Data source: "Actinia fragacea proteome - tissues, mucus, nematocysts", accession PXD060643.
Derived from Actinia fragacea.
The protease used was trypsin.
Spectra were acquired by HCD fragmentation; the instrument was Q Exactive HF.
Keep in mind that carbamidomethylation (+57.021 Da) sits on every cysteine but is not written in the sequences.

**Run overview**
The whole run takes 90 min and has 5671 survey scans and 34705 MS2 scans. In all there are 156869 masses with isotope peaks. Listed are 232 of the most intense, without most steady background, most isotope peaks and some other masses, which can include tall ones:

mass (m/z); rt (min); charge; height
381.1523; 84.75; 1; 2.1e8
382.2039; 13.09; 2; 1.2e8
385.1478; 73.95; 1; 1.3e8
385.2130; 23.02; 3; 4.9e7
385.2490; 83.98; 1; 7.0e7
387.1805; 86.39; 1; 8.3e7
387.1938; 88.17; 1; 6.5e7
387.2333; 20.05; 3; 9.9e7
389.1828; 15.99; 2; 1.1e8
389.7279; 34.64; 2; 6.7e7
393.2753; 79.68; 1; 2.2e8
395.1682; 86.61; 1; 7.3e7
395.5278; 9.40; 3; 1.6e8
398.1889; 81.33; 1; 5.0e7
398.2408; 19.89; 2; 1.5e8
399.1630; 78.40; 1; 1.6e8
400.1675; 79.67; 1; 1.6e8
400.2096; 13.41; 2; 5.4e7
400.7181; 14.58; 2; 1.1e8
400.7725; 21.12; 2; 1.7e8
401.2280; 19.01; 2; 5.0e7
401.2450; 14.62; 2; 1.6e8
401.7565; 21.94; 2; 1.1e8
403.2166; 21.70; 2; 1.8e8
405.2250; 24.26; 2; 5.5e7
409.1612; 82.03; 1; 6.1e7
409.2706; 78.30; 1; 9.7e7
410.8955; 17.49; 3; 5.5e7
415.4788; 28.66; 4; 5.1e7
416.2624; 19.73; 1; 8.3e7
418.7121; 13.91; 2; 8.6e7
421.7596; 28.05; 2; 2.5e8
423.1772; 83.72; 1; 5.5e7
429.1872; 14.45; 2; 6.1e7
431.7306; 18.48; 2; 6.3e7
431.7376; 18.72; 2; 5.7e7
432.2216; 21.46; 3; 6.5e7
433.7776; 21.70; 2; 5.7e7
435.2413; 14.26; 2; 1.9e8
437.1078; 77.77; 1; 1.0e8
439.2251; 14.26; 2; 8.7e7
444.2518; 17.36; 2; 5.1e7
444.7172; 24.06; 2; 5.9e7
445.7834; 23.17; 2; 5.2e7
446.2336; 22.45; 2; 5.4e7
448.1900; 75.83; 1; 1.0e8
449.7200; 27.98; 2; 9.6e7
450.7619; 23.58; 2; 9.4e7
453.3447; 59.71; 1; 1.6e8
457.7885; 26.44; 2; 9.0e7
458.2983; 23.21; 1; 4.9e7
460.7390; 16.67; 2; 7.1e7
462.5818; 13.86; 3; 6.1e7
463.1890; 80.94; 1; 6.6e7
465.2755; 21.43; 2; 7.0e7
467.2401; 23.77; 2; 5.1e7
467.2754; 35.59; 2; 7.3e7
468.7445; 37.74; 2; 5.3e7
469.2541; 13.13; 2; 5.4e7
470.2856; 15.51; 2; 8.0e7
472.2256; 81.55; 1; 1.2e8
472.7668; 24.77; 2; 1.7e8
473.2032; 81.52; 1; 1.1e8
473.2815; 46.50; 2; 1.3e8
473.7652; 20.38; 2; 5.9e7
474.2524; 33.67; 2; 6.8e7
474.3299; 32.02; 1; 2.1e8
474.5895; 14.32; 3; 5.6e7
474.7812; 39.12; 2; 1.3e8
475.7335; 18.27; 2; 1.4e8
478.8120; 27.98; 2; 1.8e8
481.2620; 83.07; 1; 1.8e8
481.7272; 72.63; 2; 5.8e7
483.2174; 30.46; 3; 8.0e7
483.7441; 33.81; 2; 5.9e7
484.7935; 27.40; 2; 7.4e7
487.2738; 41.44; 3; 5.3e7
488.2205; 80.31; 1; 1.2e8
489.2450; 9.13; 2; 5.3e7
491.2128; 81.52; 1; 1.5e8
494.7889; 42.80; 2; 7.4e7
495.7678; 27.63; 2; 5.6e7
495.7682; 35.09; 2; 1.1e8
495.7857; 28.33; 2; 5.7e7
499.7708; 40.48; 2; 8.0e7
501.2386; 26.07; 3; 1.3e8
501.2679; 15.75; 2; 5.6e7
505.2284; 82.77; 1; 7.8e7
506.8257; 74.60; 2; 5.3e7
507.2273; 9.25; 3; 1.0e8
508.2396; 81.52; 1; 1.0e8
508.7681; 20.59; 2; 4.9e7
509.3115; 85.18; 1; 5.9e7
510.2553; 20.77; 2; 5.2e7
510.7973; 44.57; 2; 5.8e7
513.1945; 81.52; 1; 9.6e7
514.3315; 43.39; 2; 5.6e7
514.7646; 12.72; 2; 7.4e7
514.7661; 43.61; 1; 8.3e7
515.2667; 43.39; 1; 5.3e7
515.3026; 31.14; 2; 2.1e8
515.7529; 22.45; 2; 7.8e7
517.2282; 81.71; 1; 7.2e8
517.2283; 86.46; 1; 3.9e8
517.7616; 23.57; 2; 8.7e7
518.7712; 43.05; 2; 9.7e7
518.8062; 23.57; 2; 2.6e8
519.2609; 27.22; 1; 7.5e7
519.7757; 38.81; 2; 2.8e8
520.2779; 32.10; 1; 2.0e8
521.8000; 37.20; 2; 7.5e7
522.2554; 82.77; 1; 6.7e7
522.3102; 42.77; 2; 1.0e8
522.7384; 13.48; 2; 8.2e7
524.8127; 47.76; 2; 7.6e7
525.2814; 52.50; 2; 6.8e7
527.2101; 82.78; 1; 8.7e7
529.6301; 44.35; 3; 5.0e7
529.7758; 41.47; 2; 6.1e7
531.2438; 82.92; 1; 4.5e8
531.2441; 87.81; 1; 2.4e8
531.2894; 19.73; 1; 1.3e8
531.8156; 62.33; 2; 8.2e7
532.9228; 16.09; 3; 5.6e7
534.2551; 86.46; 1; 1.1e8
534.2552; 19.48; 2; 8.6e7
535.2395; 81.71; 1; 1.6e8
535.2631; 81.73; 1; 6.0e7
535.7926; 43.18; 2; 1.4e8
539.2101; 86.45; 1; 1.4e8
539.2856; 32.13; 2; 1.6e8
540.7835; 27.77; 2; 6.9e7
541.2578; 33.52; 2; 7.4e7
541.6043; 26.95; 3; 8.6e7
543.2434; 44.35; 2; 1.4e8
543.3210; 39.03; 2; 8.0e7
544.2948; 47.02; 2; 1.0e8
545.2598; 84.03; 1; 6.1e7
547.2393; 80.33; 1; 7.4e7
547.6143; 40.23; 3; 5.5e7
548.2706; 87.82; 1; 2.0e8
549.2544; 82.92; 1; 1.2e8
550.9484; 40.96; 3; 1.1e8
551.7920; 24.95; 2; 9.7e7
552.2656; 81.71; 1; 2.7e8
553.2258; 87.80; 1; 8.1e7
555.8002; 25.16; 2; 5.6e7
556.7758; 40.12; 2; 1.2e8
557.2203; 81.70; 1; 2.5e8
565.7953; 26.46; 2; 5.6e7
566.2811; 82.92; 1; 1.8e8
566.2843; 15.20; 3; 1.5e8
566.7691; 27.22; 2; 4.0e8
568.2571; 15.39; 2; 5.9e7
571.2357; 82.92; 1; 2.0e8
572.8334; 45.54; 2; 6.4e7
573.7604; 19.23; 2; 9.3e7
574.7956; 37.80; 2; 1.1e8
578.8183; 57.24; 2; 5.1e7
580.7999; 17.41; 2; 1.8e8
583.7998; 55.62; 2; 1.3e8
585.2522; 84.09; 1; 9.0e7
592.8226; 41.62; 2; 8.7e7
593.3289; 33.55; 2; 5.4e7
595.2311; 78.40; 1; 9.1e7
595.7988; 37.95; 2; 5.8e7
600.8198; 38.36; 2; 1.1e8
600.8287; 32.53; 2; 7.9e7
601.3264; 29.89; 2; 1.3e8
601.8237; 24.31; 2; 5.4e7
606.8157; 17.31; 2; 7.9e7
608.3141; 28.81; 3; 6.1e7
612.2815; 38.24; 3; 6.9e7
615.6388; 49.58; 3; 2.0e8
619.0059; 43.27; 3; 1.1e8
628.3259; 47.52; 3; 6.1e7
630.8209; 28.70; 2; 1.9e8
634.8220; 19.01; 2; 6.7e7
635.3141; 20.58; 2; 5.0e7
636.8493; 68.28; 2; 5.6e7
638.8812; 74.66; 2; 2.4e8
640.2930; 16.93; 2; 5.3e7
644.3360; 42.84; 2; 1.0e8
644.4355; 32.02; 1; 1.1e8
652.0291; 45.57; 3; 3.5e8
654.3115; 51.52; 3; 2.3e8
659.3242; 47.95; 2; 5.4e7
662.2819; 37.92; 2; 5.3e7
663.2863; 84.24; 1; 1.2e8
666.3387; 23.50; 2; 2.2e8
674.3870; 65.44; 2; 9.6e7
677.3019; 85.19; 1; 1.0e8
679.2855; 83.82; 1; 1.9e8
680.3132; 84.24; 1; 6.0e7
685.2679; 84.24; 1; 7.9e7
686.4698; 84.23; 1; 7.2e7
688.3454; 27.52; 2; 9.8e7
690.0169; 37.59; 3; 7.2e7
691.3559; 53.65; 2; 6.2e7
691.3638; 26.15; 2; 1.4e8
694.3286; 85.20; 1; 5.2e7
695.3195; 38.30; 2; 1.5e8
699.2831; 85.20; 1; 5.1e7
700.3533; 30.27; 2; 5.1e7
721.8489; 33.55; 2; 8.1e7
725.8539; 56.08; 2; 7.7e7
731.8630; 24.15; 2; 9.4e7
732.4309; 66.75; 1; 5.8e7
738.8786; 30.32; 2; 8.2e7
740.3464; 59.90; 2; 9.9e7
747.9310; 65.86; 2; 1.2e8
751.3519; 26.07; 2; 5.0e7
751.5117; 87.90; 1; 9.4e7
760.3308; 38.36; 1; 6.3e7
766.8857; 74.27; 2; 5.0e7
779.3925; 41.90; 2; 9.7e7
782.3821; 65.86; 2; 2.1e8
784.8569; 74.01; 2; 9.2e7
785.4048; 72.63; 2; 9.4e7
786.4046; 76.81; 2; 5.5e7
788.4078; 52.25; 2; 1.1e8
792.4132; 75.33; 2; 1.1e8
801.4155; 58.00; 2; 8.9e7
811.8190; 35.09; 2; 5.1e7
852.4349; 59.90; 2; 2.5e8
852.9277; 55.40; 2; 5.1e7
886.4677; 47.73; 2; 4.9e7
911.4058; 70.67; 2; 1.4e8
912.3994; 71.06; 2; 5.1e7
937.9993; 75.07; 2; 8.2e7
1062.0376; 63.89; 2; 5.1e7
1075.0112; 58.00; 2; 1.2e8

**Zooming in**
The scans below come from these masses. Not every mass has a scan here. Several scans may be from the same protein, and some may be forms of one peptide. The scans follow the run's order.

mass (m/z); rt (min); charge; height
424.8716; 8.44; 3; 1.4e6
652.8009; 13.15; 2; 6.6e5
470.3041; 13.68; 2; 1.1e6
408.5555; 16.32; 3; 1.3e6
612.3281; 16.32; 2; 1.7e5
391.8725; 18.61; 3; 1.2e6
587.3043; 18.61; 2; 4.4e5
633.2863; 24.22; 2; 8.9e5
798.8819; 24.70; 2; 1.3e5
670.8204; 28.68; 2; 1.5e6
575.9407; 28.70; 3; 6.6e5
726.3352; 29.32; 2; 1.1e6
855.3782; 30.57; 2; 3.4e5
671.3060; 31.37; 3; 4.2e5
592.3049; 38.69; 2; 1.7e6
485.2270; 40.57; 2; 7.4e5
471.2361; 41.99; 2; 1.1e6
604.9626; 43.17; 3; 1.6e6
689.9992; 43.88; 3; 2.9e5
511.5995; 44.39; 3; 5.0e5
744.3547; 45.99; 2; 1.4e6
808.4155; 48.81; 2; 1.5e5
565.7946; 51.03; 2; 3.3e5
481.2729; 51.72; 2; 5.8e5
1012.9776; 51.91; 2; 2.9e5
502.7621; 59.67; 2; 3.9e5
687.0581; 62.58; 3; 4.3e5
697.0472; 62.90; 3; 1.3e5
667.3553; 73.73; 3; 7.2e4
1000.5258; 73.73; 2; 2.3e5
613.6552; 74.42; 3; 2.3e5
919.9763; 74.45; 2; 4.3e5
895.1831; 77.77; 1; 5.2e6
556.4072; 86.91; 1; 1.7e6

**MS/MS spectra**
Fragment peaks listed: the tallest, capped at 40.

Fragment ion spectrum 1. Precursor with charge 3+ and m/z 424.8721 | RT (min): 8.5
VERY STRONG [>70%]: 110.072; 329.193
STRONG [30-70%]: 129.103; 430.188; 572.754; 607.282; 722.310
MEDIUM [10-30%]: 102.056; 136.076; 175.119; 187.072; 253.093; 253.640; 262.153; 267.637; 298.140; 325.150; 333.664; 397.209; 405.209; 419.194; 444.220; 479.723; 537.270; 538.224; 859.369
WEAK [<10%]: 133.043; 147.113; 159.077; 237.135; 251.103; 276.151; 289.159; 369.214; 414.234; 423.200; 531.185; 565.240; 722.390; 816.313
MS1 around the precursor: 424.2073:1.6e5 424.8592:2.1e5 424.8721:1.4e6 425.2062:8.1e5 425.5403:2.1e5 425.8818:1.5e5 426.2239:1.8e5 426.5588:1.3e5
Explained peaks: 175.119 -> y1+, 329.193 -> y3+, 444.220 -> y4+, 607.282 -> y5+, 722.310 -> y6+, 859.369 -> y7+, 430.188 -> y7++, 479.723 -> y8++, 572.754 -> y10++, 414.234 -> b4+, 276.151 -> b5++, 333.664 -> b6++, 298.140 -> b3-NH3+, 397.209 -> b4-NH3+, 267.637 -> b5-NH3++, 325.150 -> b6-NH3++, 419.194 -> p-NH3+++, 159.077 -> int GE-CO, 187.072 -> int GE, 237.135 -> int VH, 253.093 -> int HD, 423.200 -> int GEVH, 531.185 -> int HDYD, 102.056 -> imm. E, 110.072 -> imm. H, 136.076 -> imm. Y
Putative IDs:
- KGEVHDYDGPR 0.99

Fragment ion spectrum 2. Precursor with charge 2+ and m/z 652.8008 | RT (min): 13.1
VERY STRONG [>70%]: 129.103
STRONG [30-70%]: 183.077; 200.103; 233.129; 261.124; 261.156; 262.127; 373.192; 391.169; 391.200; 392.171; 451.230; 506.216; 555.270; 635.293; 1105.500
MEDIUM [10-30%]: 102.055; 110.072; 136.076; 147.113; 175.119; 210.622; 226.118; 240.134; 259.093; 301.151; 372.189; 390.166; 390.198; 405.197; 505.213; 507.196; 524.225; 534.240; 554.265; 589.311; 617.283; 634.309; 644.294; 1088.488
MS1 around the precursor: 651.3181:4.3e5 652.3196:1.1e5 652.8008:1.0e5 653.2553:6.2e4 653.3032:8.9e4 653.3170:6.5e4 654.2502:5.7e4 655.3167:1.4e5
Explained peaks: 405.197 -> y3+, 534.240 -> y4+, 1105.500 -> y9+, 617.283 -> y10++, 200.103 -> b2+, 301.151 -> b3+, 259.093 -> y2-H2O+, 183.077 -> b2-NH3+, 644.294 -> p-NH3++, 102.055 -> imm. E
Putative IDs:
- AQTDNLQEKEE 0.99

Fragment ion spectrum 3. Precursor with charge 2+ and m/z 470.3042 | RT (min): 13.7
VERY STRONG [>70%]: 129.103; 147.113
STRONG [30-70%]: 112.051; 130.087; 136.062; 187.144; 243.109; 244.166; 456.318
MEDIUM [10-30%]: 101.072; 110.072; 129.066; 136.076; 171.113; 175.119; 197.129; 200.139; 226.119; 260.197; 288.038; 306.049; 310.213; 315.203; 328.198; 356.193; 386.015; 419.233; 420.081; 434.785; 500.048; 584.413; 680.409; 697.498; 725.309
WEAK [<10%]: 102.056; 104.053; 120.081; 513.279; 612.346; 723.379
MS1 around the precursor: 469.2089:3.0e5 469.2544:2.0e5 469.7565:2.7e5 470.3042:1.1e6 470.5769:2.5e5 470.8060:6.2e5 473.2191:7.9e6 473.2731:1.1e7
Explained peaks: 147.113 -> y1+, 260.197 -> y2+, 456.318 -> y4+, 584.413 -> y5+, 697.498 -> y6+, 434.785 -> y8++, 129.066 -> b2+, 243.109 -> b3+, 356.193 -> b4+, 680.409 -> b7+, 129.103 -> y1-H2O+, 130.087 -> y1-NH3+, 101.072 -> a2+, 328.198 -> a4+, 310.213 -> int PVI
Putative IDs:
- AGNLKPVIK 0.99

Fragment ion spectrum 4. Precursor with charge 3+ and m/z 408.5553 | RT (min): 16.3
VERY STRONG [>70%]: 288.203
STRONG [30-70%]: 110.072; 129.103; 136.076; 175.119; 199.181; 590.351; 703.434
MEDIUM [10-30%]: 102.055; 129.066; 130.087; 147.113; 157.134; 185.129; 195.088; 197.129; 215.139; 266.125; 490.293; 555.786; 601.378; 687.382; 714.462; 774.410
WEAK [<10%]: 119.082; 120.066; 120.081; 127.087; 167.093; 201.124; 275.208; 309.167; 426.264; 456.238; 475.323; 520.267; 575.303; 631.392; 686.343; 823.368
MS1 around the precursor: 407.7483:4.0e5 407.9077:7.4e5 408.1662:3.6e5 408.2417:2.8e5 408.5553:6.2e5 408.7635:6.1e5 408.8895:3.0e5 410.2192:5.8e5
Explained peaks: 175.119 -> y1+, 288.203 -> y2+, 687.382 -> y6+, 774.410 -> y7+, 456.238 -> y8++, 520.267 -> y10++, 555.786 -> y11++, 185.129 -> b2+, 157.134 -> a2+, 266.125 -> int AGH, 110.072 -> imm. H
Putative IDs:
- IAAGHSNVADIR 0.99

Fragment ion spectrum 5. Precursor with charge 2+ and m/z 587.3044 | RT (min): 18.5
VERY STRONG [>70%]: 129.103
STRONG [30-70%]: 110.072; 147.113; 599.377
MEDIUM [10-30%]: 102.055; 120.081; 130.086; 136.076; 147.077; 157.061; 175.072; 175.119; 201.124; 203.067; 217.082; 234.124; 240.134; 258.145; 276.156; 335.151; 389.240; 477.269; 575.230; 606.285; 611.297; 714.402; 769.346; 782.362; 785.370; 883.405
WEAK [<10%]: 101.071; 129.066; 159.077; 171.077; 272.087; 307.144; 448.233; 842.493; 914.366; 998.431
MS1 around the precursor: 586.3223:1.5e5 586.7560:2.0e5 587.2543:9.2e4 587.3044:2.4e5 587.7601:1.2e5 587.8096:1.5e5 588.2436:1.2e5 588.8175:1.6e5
Explained peaks: 147.113 -> y1+, 276.156 -> y2+, 389.240 -> y3+, 599.377 -> y5+, 714.402 -> y6+, 842.493 -> y7+, 203.067 -> b2+, 575.230 -> b5+, 785.370 -> b7+, 129.103 -> y1-H2O+, 130.086 -> y1-NH3+, 258.145 -> y2-H2O+, 477.269 -> y8-H2O++, 175.072 -> a2+, 102.055 -> imm. E
Putative IDs:
- SDEKDPLLEK 0.99

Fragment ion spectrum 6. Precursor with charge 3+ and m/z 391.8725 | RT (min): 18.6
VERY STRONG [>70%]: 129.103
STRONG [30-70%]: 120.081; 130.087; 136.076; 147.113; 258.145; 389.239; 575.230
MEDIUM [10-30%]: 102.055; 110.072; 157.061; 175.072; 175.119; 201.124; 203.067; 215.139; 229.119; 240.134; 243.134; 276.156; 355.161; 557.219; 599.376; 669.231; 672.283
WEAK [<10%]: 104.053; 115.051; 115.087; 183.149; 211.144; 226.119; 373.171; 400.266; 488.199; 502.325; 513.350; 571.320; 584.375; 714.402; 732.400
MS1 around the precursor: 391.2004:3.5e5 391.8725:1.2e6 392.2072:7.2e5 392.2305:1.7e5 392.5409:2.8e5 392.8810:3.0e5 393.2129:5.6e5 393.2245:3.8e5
The same neutral mass as scan 5, at another charge and at about the same time. The peaks in common include that scan's b2+, b5+, y1+, y2+, y3+, y5+ and y6+.
Explained peaks: 147.113 -> y1+, 276.156 -> y2+, 389.239 -> y3+, 502.325 -> y4+, 599.376 -> y5+, 714.402 -> y6+, 203.067 -> b2+, 575.230 -> b5+, 672.283 -> b6+, 129.103 -> y1-H2O+, 130.087 -> y1-NH3+, 258.145 -> y2-H2O+, 557.219 -> b5-H2O+, 175.072 -> a2+, 183.149 -> int PL-CO, 211.144 -> int PL, 215.139 -> int LE-CO, 243.134 -> int LE, 355.161 -> int DEK-H2O, 373.171 -> int DEK, 488.199 -> int DEKD, 102.055 -> imm. E
Putative IDs:
- SDEKDPLLEK 0.99

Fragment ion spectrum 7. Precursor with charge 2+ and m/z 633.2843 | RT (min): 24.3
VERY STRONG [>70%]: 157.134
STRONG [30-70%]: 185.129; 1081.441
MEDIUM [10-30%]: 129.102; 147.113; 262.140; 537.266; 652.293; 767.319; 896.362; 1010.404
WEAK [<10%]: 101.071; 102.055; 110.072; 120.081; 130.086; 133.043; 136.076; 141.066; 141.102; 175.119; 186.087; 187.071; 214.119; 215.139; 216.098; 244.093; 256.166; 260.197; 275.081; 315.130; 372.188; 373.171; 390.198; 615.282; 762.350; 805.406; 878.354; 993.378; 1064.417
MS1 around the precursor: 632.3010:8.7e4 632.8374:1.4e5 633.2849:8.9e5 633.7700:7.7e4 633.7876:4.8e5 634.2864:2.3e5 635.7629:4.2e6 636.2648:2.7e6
Explained peaks: 147.113 -> y1+, 262.140 -> y2+, 390.198 -> y3+, 537.266 -> y4+, 652.293 -> y5+, 767.319 -> y6+, 896.362 -> y7+, 1010.404 -> y8+, 1081.441 -> y9+, 185.129 -> b2+, 256.166 -> b3+, 129.102 -> y1-H2O+, 130.086 -> y1-NH3+, 372.188 -> y3-H2O+, 373.171 -> y3-NH3+, 878.354 -> y7-H2O+, 993.378 -> y8-NH3+, 1064.417 -> y9-NH3+, 157.134 -> a2+, 186.087 -> int AN, 216.098 -> int NE-CO, 244.093 -> int NE, 315.130 -> int ANE, 101.071 -> imm. Q, 102.055 -> imm. E, 120.081 -> imm. F
Putative IDs:
- AIANEDDFQDK 0.99

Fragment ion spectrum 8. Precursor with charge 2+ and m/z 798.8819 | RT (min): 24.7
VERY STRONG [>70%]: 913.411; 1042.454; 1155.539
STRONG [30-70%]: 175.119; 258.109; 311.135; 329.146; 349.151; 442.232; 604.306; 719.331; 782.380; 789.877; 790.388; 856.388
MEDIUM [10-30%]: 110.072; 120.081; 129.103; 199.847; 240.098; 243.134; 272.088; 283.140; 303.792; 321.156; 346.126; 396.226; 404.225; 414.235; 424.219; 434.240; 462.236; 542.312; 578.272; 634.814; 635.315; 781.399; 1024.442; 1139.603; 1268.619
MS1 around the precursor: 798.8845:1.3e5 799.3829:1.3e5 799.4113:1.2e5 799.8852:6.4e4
Explained peaks: 175.119 -> y1+, 404.225 -> y4+, 604.306 -> y6+, 719.331 -> y7+, 856.388 -> y8+, 913.411 -> y9+, 1042.454 -> y10+, 1155.539 -> y11+, 578.272 -> y11++, 1268.619 -> y12+, 634.814 -> y12++, 258.109 -> b3+, 329.146 -> b4+, 442.232 -> b5+, 1024.442 -> y10-H2O+, 240.098 -> b3-H2O+, 311.135 -> b4-H2O+, 424.219 -> b5-H2O+, 414.235 -> a5+, 789.877 -> p-H2O++, 243.134 -> int LE, 110.072 -> imm. H, 635.315 -> y12++ iso1
Putative IDs:
- EGAALLEGHDAEAGTR 0.99

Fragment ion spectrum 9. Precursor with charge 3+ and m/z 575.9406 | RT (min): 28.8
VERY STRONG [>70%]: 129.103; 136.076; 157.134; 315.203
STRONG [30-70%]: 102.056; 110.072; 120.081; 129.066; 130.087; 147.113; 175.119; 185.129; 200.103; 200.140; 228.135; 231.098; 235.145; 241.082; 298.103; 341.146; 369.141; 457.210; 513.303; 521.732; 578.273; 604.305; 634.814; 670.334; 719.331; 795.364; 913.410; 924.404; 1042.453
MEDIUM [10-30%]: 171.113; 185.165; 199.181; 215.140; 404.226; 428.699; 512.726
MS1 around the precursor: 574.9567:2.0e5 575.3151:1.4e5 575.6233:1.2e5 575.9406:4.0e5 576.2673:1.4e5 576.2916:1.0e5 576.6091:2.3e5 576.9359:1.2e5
Relative to scan 8, the neutral mass is about 129.05 Da heavier. Shared peaks include scan 8's y1+, y4+, y6+, y7+, y9+, y10+, y11++ and y12++.
Explained peaks: 175.119 -> y1+, 404.226 -> y4+, 604.305 -> y6+, 719.331 -> y7+, 428.699 -> y8++, 913.410 -> y9+, 457.210 -> y9++, 1042.453 -> y10+, 521.732 -> y10++, 578.273 -> y11++, 634.814 -> y12++, 670.334 -> y13++, 512.726 -> y10-H2O++, 241.082 -> b2-H2O+, 298.103 -> b3-H2O+, 369.141 -> b4-H2O+, 102.056 -> a1+, 231.098 -> a2+, 129.066 -> int GA, 157.134 -> int AL-CO, 185.129 -> int AL, 200.103 -> int GAA, 110.072 -> imm. H
Putative IDs:
- EEGAALLEGHDAEAGTR 0.99

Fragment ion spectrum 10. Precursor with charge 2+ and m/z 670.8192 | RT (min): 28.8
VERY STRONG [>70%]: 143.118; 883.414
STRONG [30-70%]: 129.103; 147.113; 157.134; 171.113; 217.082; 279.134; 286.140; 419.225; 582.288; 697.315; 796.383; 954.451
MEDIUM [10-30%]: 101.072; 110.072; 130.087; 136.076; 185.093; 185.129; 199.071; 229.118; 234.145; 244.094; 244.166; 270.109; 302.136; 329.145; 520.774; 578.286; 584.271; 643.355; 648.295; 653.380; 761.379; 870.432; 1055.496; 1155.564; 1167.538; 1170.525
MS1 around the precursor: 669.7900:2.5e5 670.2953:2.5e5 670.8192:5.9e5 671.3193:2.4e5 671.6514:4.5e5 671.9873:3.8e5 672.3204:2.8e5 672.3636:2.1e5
Explained peaks: 147.113 -> y1+, 234.145 -> y2+, 419.225 -> y4+, 582.288 -> y5+, 697.315 -> y6+, 796.383 -> y7+, 883.414 -> y8+, 954.451 -> y9+, 1055.496 -> y10+, 1170.525 -> y11+, 171.113 -> b2+, 286.140 -> b3+, 129.103 -> y1-H2O+, 130.087 -> y1-NH3+, 143.118 -> a2+, 199.071 -> int DT-H2O, 217.082 -> int DT, 229.118 -> int LD, 302.136 -> int SVD, 101.072 -> imm. Q, 136.076 -> imm. Y
Putative IDs:
- GLDTASVDYGQSK 0.99

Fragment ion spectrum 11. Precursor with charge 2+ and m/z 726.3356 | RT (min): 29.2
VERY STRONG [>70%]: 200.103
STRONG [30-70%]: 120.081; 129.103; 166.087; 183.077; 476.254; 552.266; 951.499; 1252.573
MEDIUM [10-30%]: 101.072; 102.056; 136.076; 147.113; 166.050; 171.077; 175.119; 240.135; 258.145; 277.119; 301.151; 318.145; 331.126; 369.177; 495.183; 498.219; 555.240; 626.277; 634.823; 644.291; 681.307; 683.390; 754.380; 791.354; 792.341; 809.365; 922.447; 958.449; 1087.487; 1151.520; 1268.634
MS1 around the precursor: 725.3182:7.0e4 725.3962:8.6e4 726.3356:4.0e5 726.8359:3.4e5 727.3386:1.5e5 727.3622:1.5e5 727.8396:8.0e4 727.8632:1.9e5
Relative to scan 2, this peptide measures about 147.07 Da heavier. Recurring here: scan 2's b2+ and b3+. Moved by the same mass: scan 2's y3+ to 552.266 (y4+ here), y4+ to 681.307 (y5+ here), y9+ to 1252.573 (y10+ here).
Explained peaks: 166.087 -> y1+, 552.266 -> y4+, 681.307 -> y5+, 809.365 -> y6+, 922.447 -> y7+, 1151.520 -> y9+, 1252.573 -> y10+, 200.103 -> b2+, 301.151 -> b3+, 277.119 -> y2-H2O+, 791.354 -> y6-H2O+, 792.341 -> y6-NH3+, 183.077 -> b2-NH3+, 626.277 -> b6-NH3+, 240.135 -> int EK-H2O, 258.145 -> int EK, 331.126 -> int TDN, 101.072 -> imm. Q, 102.056 -> imm. E, 120.081 -> imm. F
Putative IDs:
- AQTDNLQEKEEF 0.99

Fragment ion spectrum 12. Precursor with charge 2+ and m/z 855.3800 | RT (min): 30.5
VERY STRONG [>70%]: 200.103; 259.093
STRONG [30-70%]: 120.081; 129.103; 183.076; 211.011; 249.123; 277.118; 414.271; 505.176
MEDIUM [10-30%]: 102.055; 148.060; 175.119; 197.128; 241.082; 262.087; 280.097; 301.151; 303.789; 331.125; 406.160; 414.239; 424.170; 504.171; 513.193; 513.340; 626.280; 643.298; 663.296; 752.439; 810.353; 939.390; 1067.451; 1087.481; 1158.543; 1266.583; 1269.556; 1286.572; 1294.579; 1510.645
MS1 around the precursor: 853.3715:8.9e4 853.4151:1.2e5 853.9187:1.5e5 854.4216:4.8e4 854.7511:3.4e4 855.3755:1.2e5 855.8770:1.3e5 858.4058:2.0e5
Against scan 11, the neutral mass is about 258.09 Da heavier. Shared peaks include that scan's b2+ and b3+. Moved by the same mass: scan 11's y1+ to 424.170 (y3+ here), y4+ to 810.353 (y6+ here), y5+ to 939.390 (y7+ here), y6+ to 1067.451 (y8+ here), y10+ to 1510.645 (y12+ here).
Explained peaks: 148.060 -> y1+, 424.170 -> y3+, 810.353 -> y6+, 939.390 -> y7+, 1067.451 -> y8+, 1294.579 -> y10+, 1510.645 -> y12+, 200.103 -> b2+, 301.151 -> b3+, 643.298 -> b6+, 1286.572 -> b11+, 259.093 -> y2-H2O+, 406.160 -> y3-H2O+, 183.076 -> b2-NH3+, 513.193 -> b5-NH3+, 626.280 -> b6-NH3+, 1269.556 -> b11-NH3+, 249.123 -> int EF-CO, 277.118 -> int EF, 331.125 -> int TDN, 102.055 -> imm. E, 120.081 -> imm. F
Putative IDs:
- AQTDNLQEKEEFEE 0.99

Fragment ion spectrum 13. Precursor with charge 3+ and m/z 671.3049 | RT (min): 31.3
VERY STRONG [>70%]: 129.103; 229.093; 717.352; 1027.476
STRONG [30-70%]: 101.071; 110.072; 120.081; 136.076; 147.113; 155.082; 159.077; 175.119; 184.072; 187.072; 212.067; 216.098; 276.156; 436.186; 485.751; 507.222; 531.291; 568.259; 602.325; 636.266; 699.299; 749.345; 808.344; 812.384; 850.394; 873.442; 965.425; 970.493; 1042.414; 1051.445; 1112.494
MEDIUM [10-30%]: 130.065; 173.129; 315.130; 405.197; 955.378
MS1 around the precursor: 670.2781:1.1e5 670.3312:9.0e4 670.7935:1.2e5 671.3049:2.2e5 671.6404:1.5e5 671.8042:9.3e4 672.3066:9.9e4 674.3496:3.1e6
Explained peaks: 175.119 -> y1+, 531.291 -> y4+, 602.325 -> y5+, 717.352 -> y6+, 873.442 -> y8+, 970.493 -> y9+, 485.751 -> y9++, 568.259 -> b5+, 955.378 -> b8+, 1042.414 -> b9+, 101.071 -> imm. Q, 110.072 -> imm. H
Putative IDs:
- VAEHMEEESPGVDAIQDR 0.90

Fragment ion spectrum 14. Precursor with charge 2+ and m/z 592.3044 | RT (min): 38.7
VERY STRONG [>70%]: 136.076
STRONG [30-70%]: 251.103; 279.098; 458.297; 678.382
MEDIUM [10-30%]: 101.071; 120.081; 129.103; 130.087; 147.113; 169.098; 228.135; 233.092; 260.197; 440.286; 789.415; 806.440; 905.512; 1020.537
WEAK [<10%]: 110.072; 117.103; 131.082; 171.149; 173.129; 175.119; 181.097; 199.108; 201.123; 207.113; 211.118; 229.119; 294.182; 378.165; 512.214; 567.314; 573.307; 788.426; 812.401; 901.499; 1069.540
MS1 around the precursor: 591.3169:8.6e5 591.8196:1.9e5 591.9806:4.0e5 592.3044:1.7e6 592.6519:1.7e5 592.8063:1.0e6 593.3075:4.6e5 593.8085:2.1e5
Explained peaks: 147.113 -> y1+, 260.197 -> y2+, 458.297 -> y4+, 678.382 -> y6+, 806.440 -> y7+, 905.512 -> y8+, 1020.537 -> y9+, 279.098 -> b2+, 378.165 -> b3+, 129.103 -> y1-H2O+, 130.087 -> y1-NH3+, 440.286 -> y4-H2O+, 788.426 -> y7-H2O+, 789.415 -> y7-NH3+, 251.103 -> a2+, 181.097 -> int PT-H2O, 199.108 -> int PT, 228.135 -> int VQ, 101.071 -> imm. Q, 136.076 -> imm. Y
Putative IDs:
- YDVQGYPTLK 0.99

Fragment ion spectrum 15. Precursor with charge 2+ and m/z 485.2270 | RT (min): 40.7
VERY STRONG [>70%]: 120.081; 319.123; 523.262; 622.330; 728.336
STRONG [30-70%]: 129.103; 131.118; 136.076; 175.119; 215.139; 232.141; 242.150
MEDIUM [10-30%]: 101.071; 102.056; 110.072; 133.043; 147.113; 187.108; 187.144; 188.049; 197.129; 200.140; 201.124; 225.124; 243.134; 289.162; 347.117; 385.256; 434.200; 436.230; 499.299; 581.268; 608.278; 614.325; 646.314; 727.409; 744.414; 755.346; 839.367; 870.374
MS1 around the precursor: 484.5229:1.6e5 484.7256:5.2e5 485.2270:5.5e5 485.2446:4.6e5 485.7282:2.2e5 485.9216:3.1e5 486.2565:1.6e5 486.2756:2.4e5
Explained peaks: 175.119 -> y1+, 289.162 -> y2+, 608.278 -> y5+, 755.346 -> y6+, 870.374 -> y7+, 187.108 -> a2+, 120.081 -> imm. F
Putative IDs:
- VDFGFDNR 0.85

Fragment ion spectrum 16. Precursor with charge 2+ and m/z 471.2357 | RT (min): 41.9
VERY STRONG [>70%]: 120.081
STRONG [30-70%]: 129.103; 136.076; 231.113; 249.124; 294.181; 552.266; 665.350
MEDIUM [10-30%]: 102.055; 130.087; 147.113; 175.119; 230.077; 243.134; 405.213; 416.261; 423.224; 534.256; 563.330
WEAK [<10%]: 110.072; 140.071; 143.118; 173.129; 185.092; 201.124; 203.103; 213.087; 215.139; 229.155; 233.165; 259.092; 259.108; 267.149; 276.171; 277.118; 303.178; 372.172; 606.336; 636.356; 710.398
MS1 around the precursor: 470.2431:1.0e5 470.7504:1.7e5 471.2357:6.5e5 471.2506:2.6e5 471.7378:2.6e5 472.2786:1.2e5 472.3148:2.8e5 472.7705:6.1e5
Explained peaks: 147.113 -> y1+, 294.181 -> y2+, 423.224 -> y3+, 552.266 -> y4+, 665.350 -> y5+, 277.118 -> b2+, 129.103 -> y1-H2O+, 130.087 -> y1-NH3+, 276.171 -> y2-H2O+, 405.213 -> y3-H2O+, 534.256 -> y4-H2O+, 259.108 -> b2-H2O+, 102.055 -> a1+, 249.124 -> a2+, 215.139 -> int IE-CO, 243.134 -> int IE, 259.092 -> int EE, 120.081 -> imm. F
Putative IDs:
- EFIEEFK 0.99

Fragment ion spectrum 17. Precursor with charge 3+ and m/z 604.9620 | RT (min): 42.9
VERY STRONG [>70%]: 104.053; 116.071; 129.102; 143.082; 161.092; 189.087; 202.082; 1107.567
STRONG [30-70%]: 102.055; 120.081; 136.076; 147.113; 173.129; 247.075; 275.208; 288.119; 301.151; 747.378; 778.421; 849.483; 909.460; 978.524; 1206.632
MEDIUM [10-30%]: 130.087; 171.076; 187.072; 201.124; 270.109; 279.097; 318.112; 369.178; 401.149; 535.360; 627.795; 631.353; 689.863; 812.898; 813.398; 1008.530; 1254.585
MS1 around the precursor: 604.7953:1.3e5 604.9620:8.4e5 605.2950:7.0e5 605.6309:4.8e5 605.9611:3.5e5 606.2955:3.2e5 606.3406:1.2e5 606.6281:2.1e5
Explained peaks: no assignments
Putative IDs: not identified

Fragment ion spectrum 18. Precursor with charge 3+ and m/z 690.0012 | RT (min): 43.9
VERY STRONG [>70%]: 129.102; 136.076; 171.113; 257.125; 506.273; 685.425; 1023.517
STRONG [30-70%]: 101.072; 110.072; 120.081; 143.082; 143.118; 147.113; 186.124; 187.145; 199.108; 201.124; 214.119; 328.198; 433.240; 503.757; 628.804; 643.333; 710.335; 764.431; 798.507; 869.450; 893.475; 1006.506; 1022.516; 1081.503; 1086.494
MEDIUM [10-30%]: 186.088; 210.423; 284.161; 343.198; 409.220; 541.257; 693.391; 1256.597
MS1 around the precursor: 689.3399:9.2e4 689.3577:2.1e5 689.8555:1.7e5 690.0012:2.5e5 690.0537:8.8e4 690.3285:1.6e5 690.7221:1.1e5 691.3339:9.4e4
Explained peaks: 409.220 -> y3+, 506.273 -> y4+, 643.333 -> y5+, 1086.494 -> y9+, 1256.597 -> y11+, 628.804 -> y11++, 710.335 -> y12++, 199.108 -> b2+, 171.113 -> a2+, 101.072 -> imm. Q, 110.072 -> imm. H, 120.081 -> imm. F, 136.076 -> imm. Y
Putative IDs:
- TPSTYVYGIGEQEHPSFR 0.90

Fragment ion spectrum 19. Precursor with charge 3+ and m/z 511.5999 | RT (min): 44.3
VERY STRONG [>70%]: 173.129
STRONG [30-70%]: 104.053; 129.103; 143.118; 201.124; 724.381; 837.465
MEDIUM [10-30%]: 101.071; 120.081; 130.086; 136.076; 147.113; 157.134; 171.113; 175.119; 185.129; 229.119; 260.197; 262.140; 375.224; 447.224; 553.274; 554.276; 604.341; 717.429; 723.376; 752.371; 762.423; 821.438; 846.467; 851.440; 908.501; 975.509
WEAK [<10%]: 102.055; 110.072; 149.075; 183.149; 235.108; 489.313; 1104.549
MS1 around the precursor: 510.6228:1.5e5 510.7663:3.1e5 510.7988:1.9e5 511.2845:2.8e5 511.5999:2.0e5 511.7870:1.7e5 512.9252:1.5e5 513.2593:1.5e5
Explained peaks: 175.119 -> y1+, 489.313 -> y4+, 604.341 -> y5+, 717.429 -> y6+, 846.467 -> y7+, 975.509 -> y8+, 1104.549 -> y9+, 201.124 -> b2+, 173.129 -> a2+, 102.055 -> imm. E
Putative IDs:
- ISDLEEELDSVKR 0.99

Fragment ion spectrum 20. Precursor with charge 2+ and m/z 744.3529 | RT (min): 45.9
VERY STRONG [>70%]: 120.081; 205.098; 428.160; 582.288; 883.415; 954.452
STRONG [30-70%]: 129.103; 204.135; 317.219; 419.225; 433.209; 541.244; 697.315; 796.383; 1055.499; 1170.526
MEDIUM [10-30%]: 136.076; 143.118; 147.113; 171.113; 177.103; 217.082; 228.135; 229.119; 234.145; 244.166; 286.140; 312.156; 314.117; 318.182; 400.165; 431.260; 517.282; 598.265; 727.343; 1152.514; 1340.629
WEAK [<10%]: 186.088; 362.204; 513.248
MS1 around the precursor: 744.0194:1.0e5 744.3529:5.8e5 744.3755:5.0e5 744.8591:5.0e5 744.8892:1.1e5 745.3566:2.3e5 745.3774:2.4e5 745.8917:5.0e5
Against scan 10, the neutral mass is about 147.07 Da heavier. Shared peaks include that scan's y4+, y5+, y6+, y7+, y8+, y9+, y10+ and y11+. Shifted by that mass: that scan's b2+ to 318.182 (b3+ here), b3+ to 433.209 (b4+ here).
Explained peaks: 147.113 -> y1+, 234.145 -> y2+, 362.204 -> y3+, 419.225 -> y4+, 582.288 -> y5+, 697.315 -> y6+, 796.383 -> y7+, 883.415 -> y8+, 954.452 -> y9+, 1055.499 -> y10+, 1170.526 -> y11+, 1340.629 -> y13+, 205.098 -> b2+, 318.182 -> b3+, 433.209 -> b4+, 129.103 -> y1-H2O+, 1152.514 -> y11-H2O+, 177.103 -> a2+, 143.118 -> int GL-CO, 171.113 -> int GL, 186.088 -> int GQ, 217.082 -> int DT, 229.119 -> int LD, 286.140 -> int GLD, 120.081 -> imm. F, 136.076 -> imm. Y
Putative IDs:
- FGLDTASVDYGQSK 0.99

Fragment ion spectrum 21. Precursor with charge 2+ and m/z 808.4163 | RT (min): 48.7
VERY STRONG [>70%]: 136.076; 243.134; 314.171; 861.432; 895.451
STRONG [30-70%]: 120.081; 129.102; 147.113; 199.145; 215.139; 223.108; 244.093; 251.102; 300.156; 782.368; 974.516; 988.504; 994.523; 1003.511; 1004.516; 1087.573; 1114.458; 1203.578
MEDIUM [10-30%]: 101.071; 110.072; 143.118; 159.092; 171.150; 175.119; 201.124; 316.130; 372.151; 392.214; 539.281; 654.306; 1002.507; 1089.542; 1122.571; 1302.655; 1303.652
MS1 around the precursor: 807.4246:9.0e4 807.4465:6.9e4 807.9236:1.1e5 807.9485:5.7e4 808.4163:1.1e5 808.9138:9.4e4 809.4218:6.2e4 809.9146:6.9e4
Explained peaks: 147.113 -> y1+, 861.432 -> y8+, 974.516 -> y9+, 1089.542 -> y10+, 1203.578 -> y11+, 1302.655 -> y12+, 243.134 -> b2+, 314.171 -> b3+, 129.102 -> y1-H2O+, 215.139 -> a2+, 300.156 -> int EAV, 1303.652 -> y12+ iso1
Putative IDs:
- IEAVNDIGNDIDTVK 0.99

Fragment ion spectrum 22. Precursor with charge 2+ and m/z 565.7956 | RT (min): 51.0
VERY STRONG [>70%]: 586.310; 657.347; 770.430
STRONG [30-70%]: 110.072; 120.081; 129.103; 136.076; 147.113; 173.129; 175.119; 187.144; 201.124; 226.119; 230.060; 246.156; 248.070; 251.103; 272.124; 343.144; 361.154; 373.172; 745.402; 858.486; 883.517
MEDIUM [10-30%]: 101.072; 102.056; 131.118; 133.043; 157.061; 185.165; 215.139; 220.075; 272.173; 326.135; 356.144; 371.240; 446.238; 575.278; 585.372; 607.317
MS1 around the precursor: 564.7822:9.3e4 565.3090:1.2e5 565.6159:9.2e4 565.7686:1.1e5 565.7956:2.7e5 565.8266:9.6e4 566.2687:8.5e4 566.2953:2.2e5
Explained peaks: 175.119 -> y1+, 246.156 -> y2+, 586.310 -> y5+, 657.347 -> y6+, 770.430 -> y7+, 883.517 -> y8+, 248.070 -> b2+, 361.154 -> b3+, 230.060 -> b2-H2O+, 343.144 -> b3-H2O+, 133.043 -> a1+, 220.075 -> a2+, 173.129 -> int SI-CO, 201.124 -> int SI
Putative IDs:
- CSILAPWGAR 0.99

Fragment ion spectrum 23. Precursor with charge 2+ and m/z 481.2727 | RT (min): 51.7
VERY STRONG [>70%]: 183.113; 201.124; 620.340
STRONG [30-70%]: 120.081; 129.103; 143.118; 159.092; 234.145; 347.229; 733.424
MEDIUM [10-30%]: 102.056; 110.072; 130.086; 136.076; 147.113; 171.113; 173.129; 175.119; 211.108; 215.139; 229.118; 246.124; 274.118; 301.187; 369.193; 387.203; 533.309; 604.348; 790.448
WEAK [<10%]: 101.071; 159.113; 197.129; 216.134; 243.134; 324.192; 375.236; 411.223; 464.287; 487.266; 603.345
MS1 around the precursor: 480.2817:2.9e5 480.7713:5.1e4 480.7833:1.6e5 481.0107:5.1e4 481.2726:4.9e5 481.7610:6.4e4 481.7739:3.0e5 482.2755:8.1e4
Explained peaks: 147.113 -> y1+, 234.145 -> y2+, 347.229 -> y3+, 533.309 -> y4+, 620.340 -> y5+, 733.424 -> y6+, 229.118 -> b2+, 129.103 -> y1-H2O+, 130.086 -> y1-NH3+, 216.134 -> y2-H2O+, 211.108 -> b2-H2O+, 324.192 -> b3-H2O+, 411.223 -> b4-H2O+, 102.056 -> a1+, 201.124 -> a2+, 246.124 -> int SW-CO, 274.118 -> int SW, 369.193 -> int LSW-H2O, 387.203 -> int LSW, 159.092 -> imm. W
Putative IDs:
- EVLSWLSK 0.99

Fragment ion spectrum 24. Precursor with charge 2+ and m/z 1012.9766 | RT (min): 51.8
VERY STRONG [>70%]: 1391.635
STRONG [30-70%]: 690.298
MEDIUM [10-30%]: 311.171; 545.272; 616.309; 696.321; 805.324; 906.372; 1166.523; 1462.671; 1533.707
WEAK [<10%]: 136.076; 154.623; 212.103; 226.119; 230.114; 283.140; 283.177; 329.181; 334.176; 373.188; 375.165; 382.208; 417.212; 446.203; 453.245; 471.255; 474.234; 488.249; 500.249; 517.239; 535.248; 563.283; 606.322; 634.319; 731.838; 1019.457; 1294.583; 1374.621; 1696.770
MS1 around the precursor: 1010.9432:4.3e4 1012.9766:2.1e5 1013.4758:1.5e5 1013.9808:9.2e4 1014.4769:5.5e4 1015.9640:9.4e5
Explained peaks: 690.298 -> y7+, 805.324 -> y8+, 906.372 -> y9+, 1019.457 -> y10+, 1166.523 -> y11+, 1294.583 -> y12+, 1391.635 -> y13+, 696.321 -> y13++, 1462.671 -> y14+, 731.838 -> y14++, 1533.707 -> y15+, 1696.770 -> y16+, 230.114 -> b3+, 329.181 -> b4+, 563.283 -> b6+, 634.319 -> b7+, 1374.621 -> y13-NH3+, 212.103 -> b3-H2O+, 311.171 -> b4-H2O+, 474.234 -> b5-H2O+, 545.272 -> b6-H2O+, 616.309 -> b7-H2O+, 606.322 -> a7+, 226.119 -> int PQ, 334.176 -> int VYA, 373.188 -> int PQF, 136.076 -> imm. Y
Putative IDs:
- GATVYAAPQFITDGSGGPCR 0.99

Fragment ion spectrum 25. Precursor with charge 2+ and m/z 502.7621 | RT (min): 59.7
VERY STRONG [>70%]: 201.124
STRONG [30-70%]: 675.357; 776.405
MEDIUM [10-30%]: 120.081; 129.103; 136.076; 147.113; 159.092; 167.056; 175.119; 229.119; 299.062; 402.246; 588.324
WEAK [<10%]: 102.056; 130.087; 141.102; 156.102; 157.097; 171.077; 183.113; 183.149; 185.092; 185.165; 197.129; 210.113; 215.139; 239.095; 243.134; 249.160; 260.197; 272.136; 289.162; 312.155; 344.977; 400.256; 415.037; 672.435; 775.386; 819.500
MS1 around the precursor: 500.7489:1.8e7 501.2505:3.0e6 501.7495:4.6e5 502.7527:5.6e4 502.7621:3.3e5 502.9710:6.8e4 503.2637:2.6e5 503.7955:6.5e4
Explained peaks: 175.119 -> y1+, 289.162 -> y2+, 402.246 -> y3+, 588.324 -> y4+, 675.357 -> y5+, 776.405 -> y6+, 229.119 -> b2+, 272.136 -> y2-NH3+, 312.155 -> b3-H2O+, 201.124 -> a2+, 197.129 -> int LT-H2O, 215.139 -> int LT, 159.092 -> imm. W
Putative IDs:
- DLTSWLNR 0.99

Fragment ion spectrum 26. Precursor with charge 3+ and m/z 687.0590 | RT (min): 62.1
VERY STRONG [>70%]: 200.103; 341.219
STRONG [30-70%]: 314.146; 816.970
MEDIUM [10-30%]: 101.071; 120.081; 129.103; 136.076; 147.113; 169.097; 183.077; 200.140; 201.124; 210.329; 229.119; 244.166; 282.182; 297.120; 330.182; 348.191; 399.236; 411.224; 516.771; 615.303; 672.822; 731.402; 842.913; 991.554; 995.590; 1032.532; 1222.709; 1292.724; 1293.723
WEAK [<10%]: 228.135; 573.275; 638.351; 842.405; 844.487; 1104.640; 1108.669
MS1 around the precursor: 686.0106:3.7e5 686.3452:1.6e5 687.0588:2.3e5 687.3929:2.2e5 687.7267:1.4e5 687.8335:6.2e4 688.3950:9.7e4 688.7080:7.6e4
Explained peaks: 147.113 -> y1+, 244.166 -> y2+, 341.219 -> y3+, 995.590 -> y9+, 1108.669 -> y10+, 1222.709 -> y11+, 816.970 -> y15++, 200.103 -> b2+, 314.146 -> b3+, 129.103 -> y1-H2O+, 183.077 -> b2-NH3+, 297.120 -> b3-NH3+, 169.097 -> int PA, 200.140 -> int NI-CO, 201.124 -> int LD-CO, 228.135 -> int NI, 229.119 -> int LD, 282.182 -> int IPA, 411.224 -> int PALE, 638.351 -> int PALENL, 101.071 -> imm. Q
Putative IDs:
- AQNIPALENLANLDKLPPK 0.99

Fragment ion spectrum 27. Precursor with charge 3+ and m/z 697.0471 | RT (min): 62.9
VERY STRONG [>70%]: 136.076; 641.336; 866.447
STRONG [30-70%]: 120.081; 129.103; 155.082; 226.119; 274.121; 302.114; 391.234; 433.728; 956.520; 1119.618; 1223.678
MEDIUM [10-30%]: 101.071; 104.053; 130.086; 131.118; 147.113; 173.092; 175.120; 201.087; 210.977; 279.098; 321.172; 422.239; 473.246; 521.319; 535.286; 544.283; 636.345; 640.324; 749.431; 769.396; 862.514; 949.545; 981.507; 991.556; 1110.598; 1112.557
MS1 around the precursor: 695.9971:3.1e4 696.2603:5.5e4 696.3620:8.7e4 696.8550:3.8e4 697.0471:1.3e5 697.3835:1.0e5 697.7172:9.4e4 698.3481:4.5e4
Explained peaks: no assignments
Putative IDs: none found

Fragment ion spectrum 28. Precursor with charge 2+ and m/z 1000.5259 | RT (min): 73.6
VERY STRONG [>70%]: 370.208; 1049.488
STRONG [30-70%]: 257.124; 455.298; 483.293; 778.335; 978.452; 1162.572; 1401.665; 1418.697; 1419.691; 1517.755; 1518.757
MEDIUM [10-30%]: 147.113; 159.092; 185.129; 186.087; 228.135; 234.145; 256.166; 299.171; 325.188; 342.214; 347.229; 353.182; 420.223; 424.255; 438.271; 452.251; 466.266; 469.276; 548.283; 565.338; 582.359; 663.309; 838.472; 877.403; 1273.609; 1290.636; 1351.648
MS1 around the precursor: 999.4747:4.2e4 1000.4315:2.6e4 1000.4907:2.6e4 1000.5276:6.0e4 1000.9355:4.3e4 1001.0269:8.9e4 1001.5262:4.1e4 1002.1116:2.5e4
Explained peaks: 147.113 -> y1+, 234.145 -> y2+, 420.223 -> y3+, 548.283 -> y4+, 663.309 -> y5+, 778.335 -> y6+, 877.403 -> y7+, 978.452 -> y8+, 1049.488 -> y9+, 1162.572 -> y10+, 1290.636 -> y11+, 1418.697 -> y12+, 1517.755 -> y13+, 185.129 -> b2+, 256.166 -> b3+, 370.208 -> b4+, 483.293 -> b5+, 582.359 -> b6+, 838.472 -> b8+, 1273.609 -> y11-NH3+, 1401.665 -> y12-NH3+, 353.182 -> b4-NH3+, 466.266 -> b5-NH3+, 565.338 -> b6-NH3+, 342.214 -> a4+, 455.298 -> a5+, 186.087 -> int AN, 228.135 -> int NI, 257.124 -> int QQ, 299.171 -> int ANI, 469.276 -> int IVQQ, 159.092 -> imm. W, 1419.691 -> y12+ iso1, 1518.757 -> y13+ iso1
Putative IDs:
- IAANIVQQLATVDDQWSK 0.99

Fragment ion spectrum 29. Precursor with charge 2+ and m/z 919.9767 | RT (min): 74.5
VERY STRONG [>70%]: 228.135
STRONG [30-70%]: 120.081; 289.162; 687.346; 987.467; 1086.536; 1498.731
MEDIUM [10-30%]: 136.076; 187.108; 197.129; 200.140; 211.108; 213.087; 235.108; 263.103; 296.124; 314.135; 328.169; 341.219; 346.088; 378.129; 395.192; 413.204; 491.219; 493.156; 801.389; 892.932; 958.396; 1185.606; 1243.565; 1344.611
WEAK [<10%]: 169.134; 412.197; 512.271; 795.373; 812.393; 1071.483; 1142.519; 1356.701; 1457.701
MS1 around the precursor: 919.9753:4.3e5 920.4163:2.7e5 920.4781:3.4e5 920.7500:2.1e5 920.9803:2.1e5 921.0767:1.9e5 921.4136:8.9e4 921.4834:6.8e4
Explained peaks: 687.346 -> y5+, 801.389 -> y6+, 987.467 -> y7+, 1086.536 -> y8+, 1185.606 -> y9+, 1498.731 -> y12+, 228.135 -> b2+, 341.219 -> b3+, 211.108 -> b2-NH3+, 200.140 -> a2+, 213.087 -> int PD, 296.124 -> int PDT-H2O, 314.135 -> int PDT, 412.197 -> int PWQ, 413.204 -> int PDTV, 512.271 -> int PDTVV
Putative IDs:
- INLPDTVVWNPWQEK 0.99

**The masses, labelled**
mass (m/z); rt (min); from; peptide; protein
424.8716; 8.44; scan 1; KGEVHDYDGPR; Protein disulfide-isomerase (A0A6P8IJX6)
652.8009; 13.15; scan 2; AQTDNLQEKEE; HIV Tat-specific factor 1-like (A0A6P8IJX9)
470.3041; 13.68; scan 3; AGNLKPVIK; Protein disulfide-isomerase (A0A6P8IJX6)
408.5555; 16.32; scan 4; IAAGHSNVADIR; Syntaxin-like (A0A6P8HA79)
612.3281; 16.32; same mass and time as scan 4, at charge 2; IAAGHSNVADIR; Syntaxin-like (A0A6P8HA79)
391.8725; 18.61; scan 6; SDEKDPLLEK; Protein disulfide-isomerase (A0A6P8IJX6)
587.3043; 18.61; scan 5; SDEKDPLLEK; Protein disulfide-isomerase (A0A6P8IJX6)
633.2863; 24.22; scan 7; AIANEDDFQDK; Protein disulfide-isomerase (A0A6P8IJX6)
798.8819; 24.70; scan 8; EGAALLEGHDAEAGTR; HIV Tat-specific factor 1-like (A0A6P8IJX9)
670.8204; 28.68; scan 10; GLDTASVDYGQSK; Uncharacterized protein LOC116301395 (A0A6P8IID8)
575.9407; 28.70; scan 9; EEGAALLEGHDAEAGTR; HIV Tat-specific factor 1-like (A0A6P8IJX9)
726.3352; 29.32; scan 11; AQTDNLQEKEEF; HIV Tat-specific factor 1-like (A0A6P8IJX9)
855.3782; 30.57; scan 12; AQTDNLQEKEEFEE; HIV Tat-specific factor 1-like (A0A6P8IJX9)
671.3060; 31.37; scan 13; VAEHMEEESPGVDAIQDR; Dystrophin-like (A0A6P8HTY3)
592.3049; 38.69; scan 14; YDVQGYPTLK; Protein disulfide-isomerase (A0A6P8IJX6)
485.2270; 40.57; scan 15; VDFGFDNR; Protein disulfide-isomerase (A0A6P8IJX6)
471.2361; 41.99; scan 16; EFIEEFK; Protein disulfide-isomerase (A0A6P8IJX6)
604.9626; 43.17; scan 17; unlabelled; -
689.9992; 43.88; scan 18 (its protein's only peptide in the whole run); TPSTYVYGIGEQEHPSFR; alpha-glucosidase (A0A6P8HB32) (rests on one peptide)
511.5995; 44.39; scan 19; ISDLEEELDSVKR; Dystrophin-like (A0A6P8HTY3)
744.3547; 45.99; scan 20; FGLDTASVDYGQSK; Uncharacterized protein LOC116301395 (A0A6P8IID8)
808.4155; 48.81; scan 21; IEAVNDIGNDIDTVK; Dystrophin-like (A0A6P8HTY3)
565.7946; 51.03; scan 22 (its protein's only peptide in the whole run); CSILAPWGAR; Cytochrome P450 20A1-like (A0A6P8J5B6) (rests on one peptide)
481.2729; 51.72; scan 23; EVLSWLSK; Dystrophin-like (A0A6P8HTY3)
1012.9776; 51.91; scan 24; GATVYAAPQFITDGSGGPCR; Uncharacterized protein LOC116301395 (A0A6P8IID8)
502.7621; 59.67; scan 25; DLTSWLNR; Dystrophin-like (A0A6P8HTY3)
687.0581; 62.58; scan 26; AQNIPALENLANLDKLPPK; Uncharacterized protein LOC116301395 (A0A6P8IID8)
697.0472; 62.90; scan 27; unlabelled; -
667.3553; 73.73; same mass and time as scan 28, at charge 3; IAANIVQQLATVDDQWSK; Dystrophin-like (A0A6P8HTY3)
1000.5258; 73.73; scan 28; IAANIVQQLATVDDQWSK; Dystrophin-like (A0A6P8HTY3)
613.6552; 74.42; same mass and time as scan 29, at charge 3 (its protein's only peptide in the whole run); INLPDTVVWNPWQEK; glucose-6-phosphate 1-epimerase (A0A6P8IXY1) (rests on one peptide)
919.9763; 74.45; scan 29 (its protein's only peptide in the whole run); INLPDTVVWNPWQEK; glucose-6-phosphate 1-epimerase (A0A6P8IXY1) (rests on one peptide)
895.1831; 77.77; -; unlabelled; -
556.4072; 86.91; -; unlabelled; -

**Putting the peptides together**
- Scans 1, 3, 5, 6, 7, 14, 15 and 16: 7 peptides of Protein disulfide-isomerase (LOC116301764, A0A6P8IJX6, Actinia tenebrosa). These scans cover residues 143-153, 245-254, 311-320, 418-425, 448-458 and 498-513 of its 641 residues.
- Scans 2, 8, 9, 11 and 12: 5 peptides of HIV Tat-specific factor 1-like (LOC116301984, A0A6P8IJX9, Actinia tenebrosa). These scans cover residues 86-99 and 128-144 of its 202 residues.
- Scans 10, 20, 24 and 26: 4 peptides of Uncharacterized protein LOC116301395 (LOC116301395, A0A6P8IID8, Actinia tenebrosa). These scans cover residues 186-199 and 209-247 of its 282 residues.
- Scans 13, 19, 21, 23, 25 and 28: 6 peptides of Dystrophin-like (LOC116295253, A0A6P8HTY3, Actinia tenebrosa). These scans cover residues 400-407, 521-535, 675-692, 1781-1793, 2325-2332 and 3091-3108 of its 3862 residues.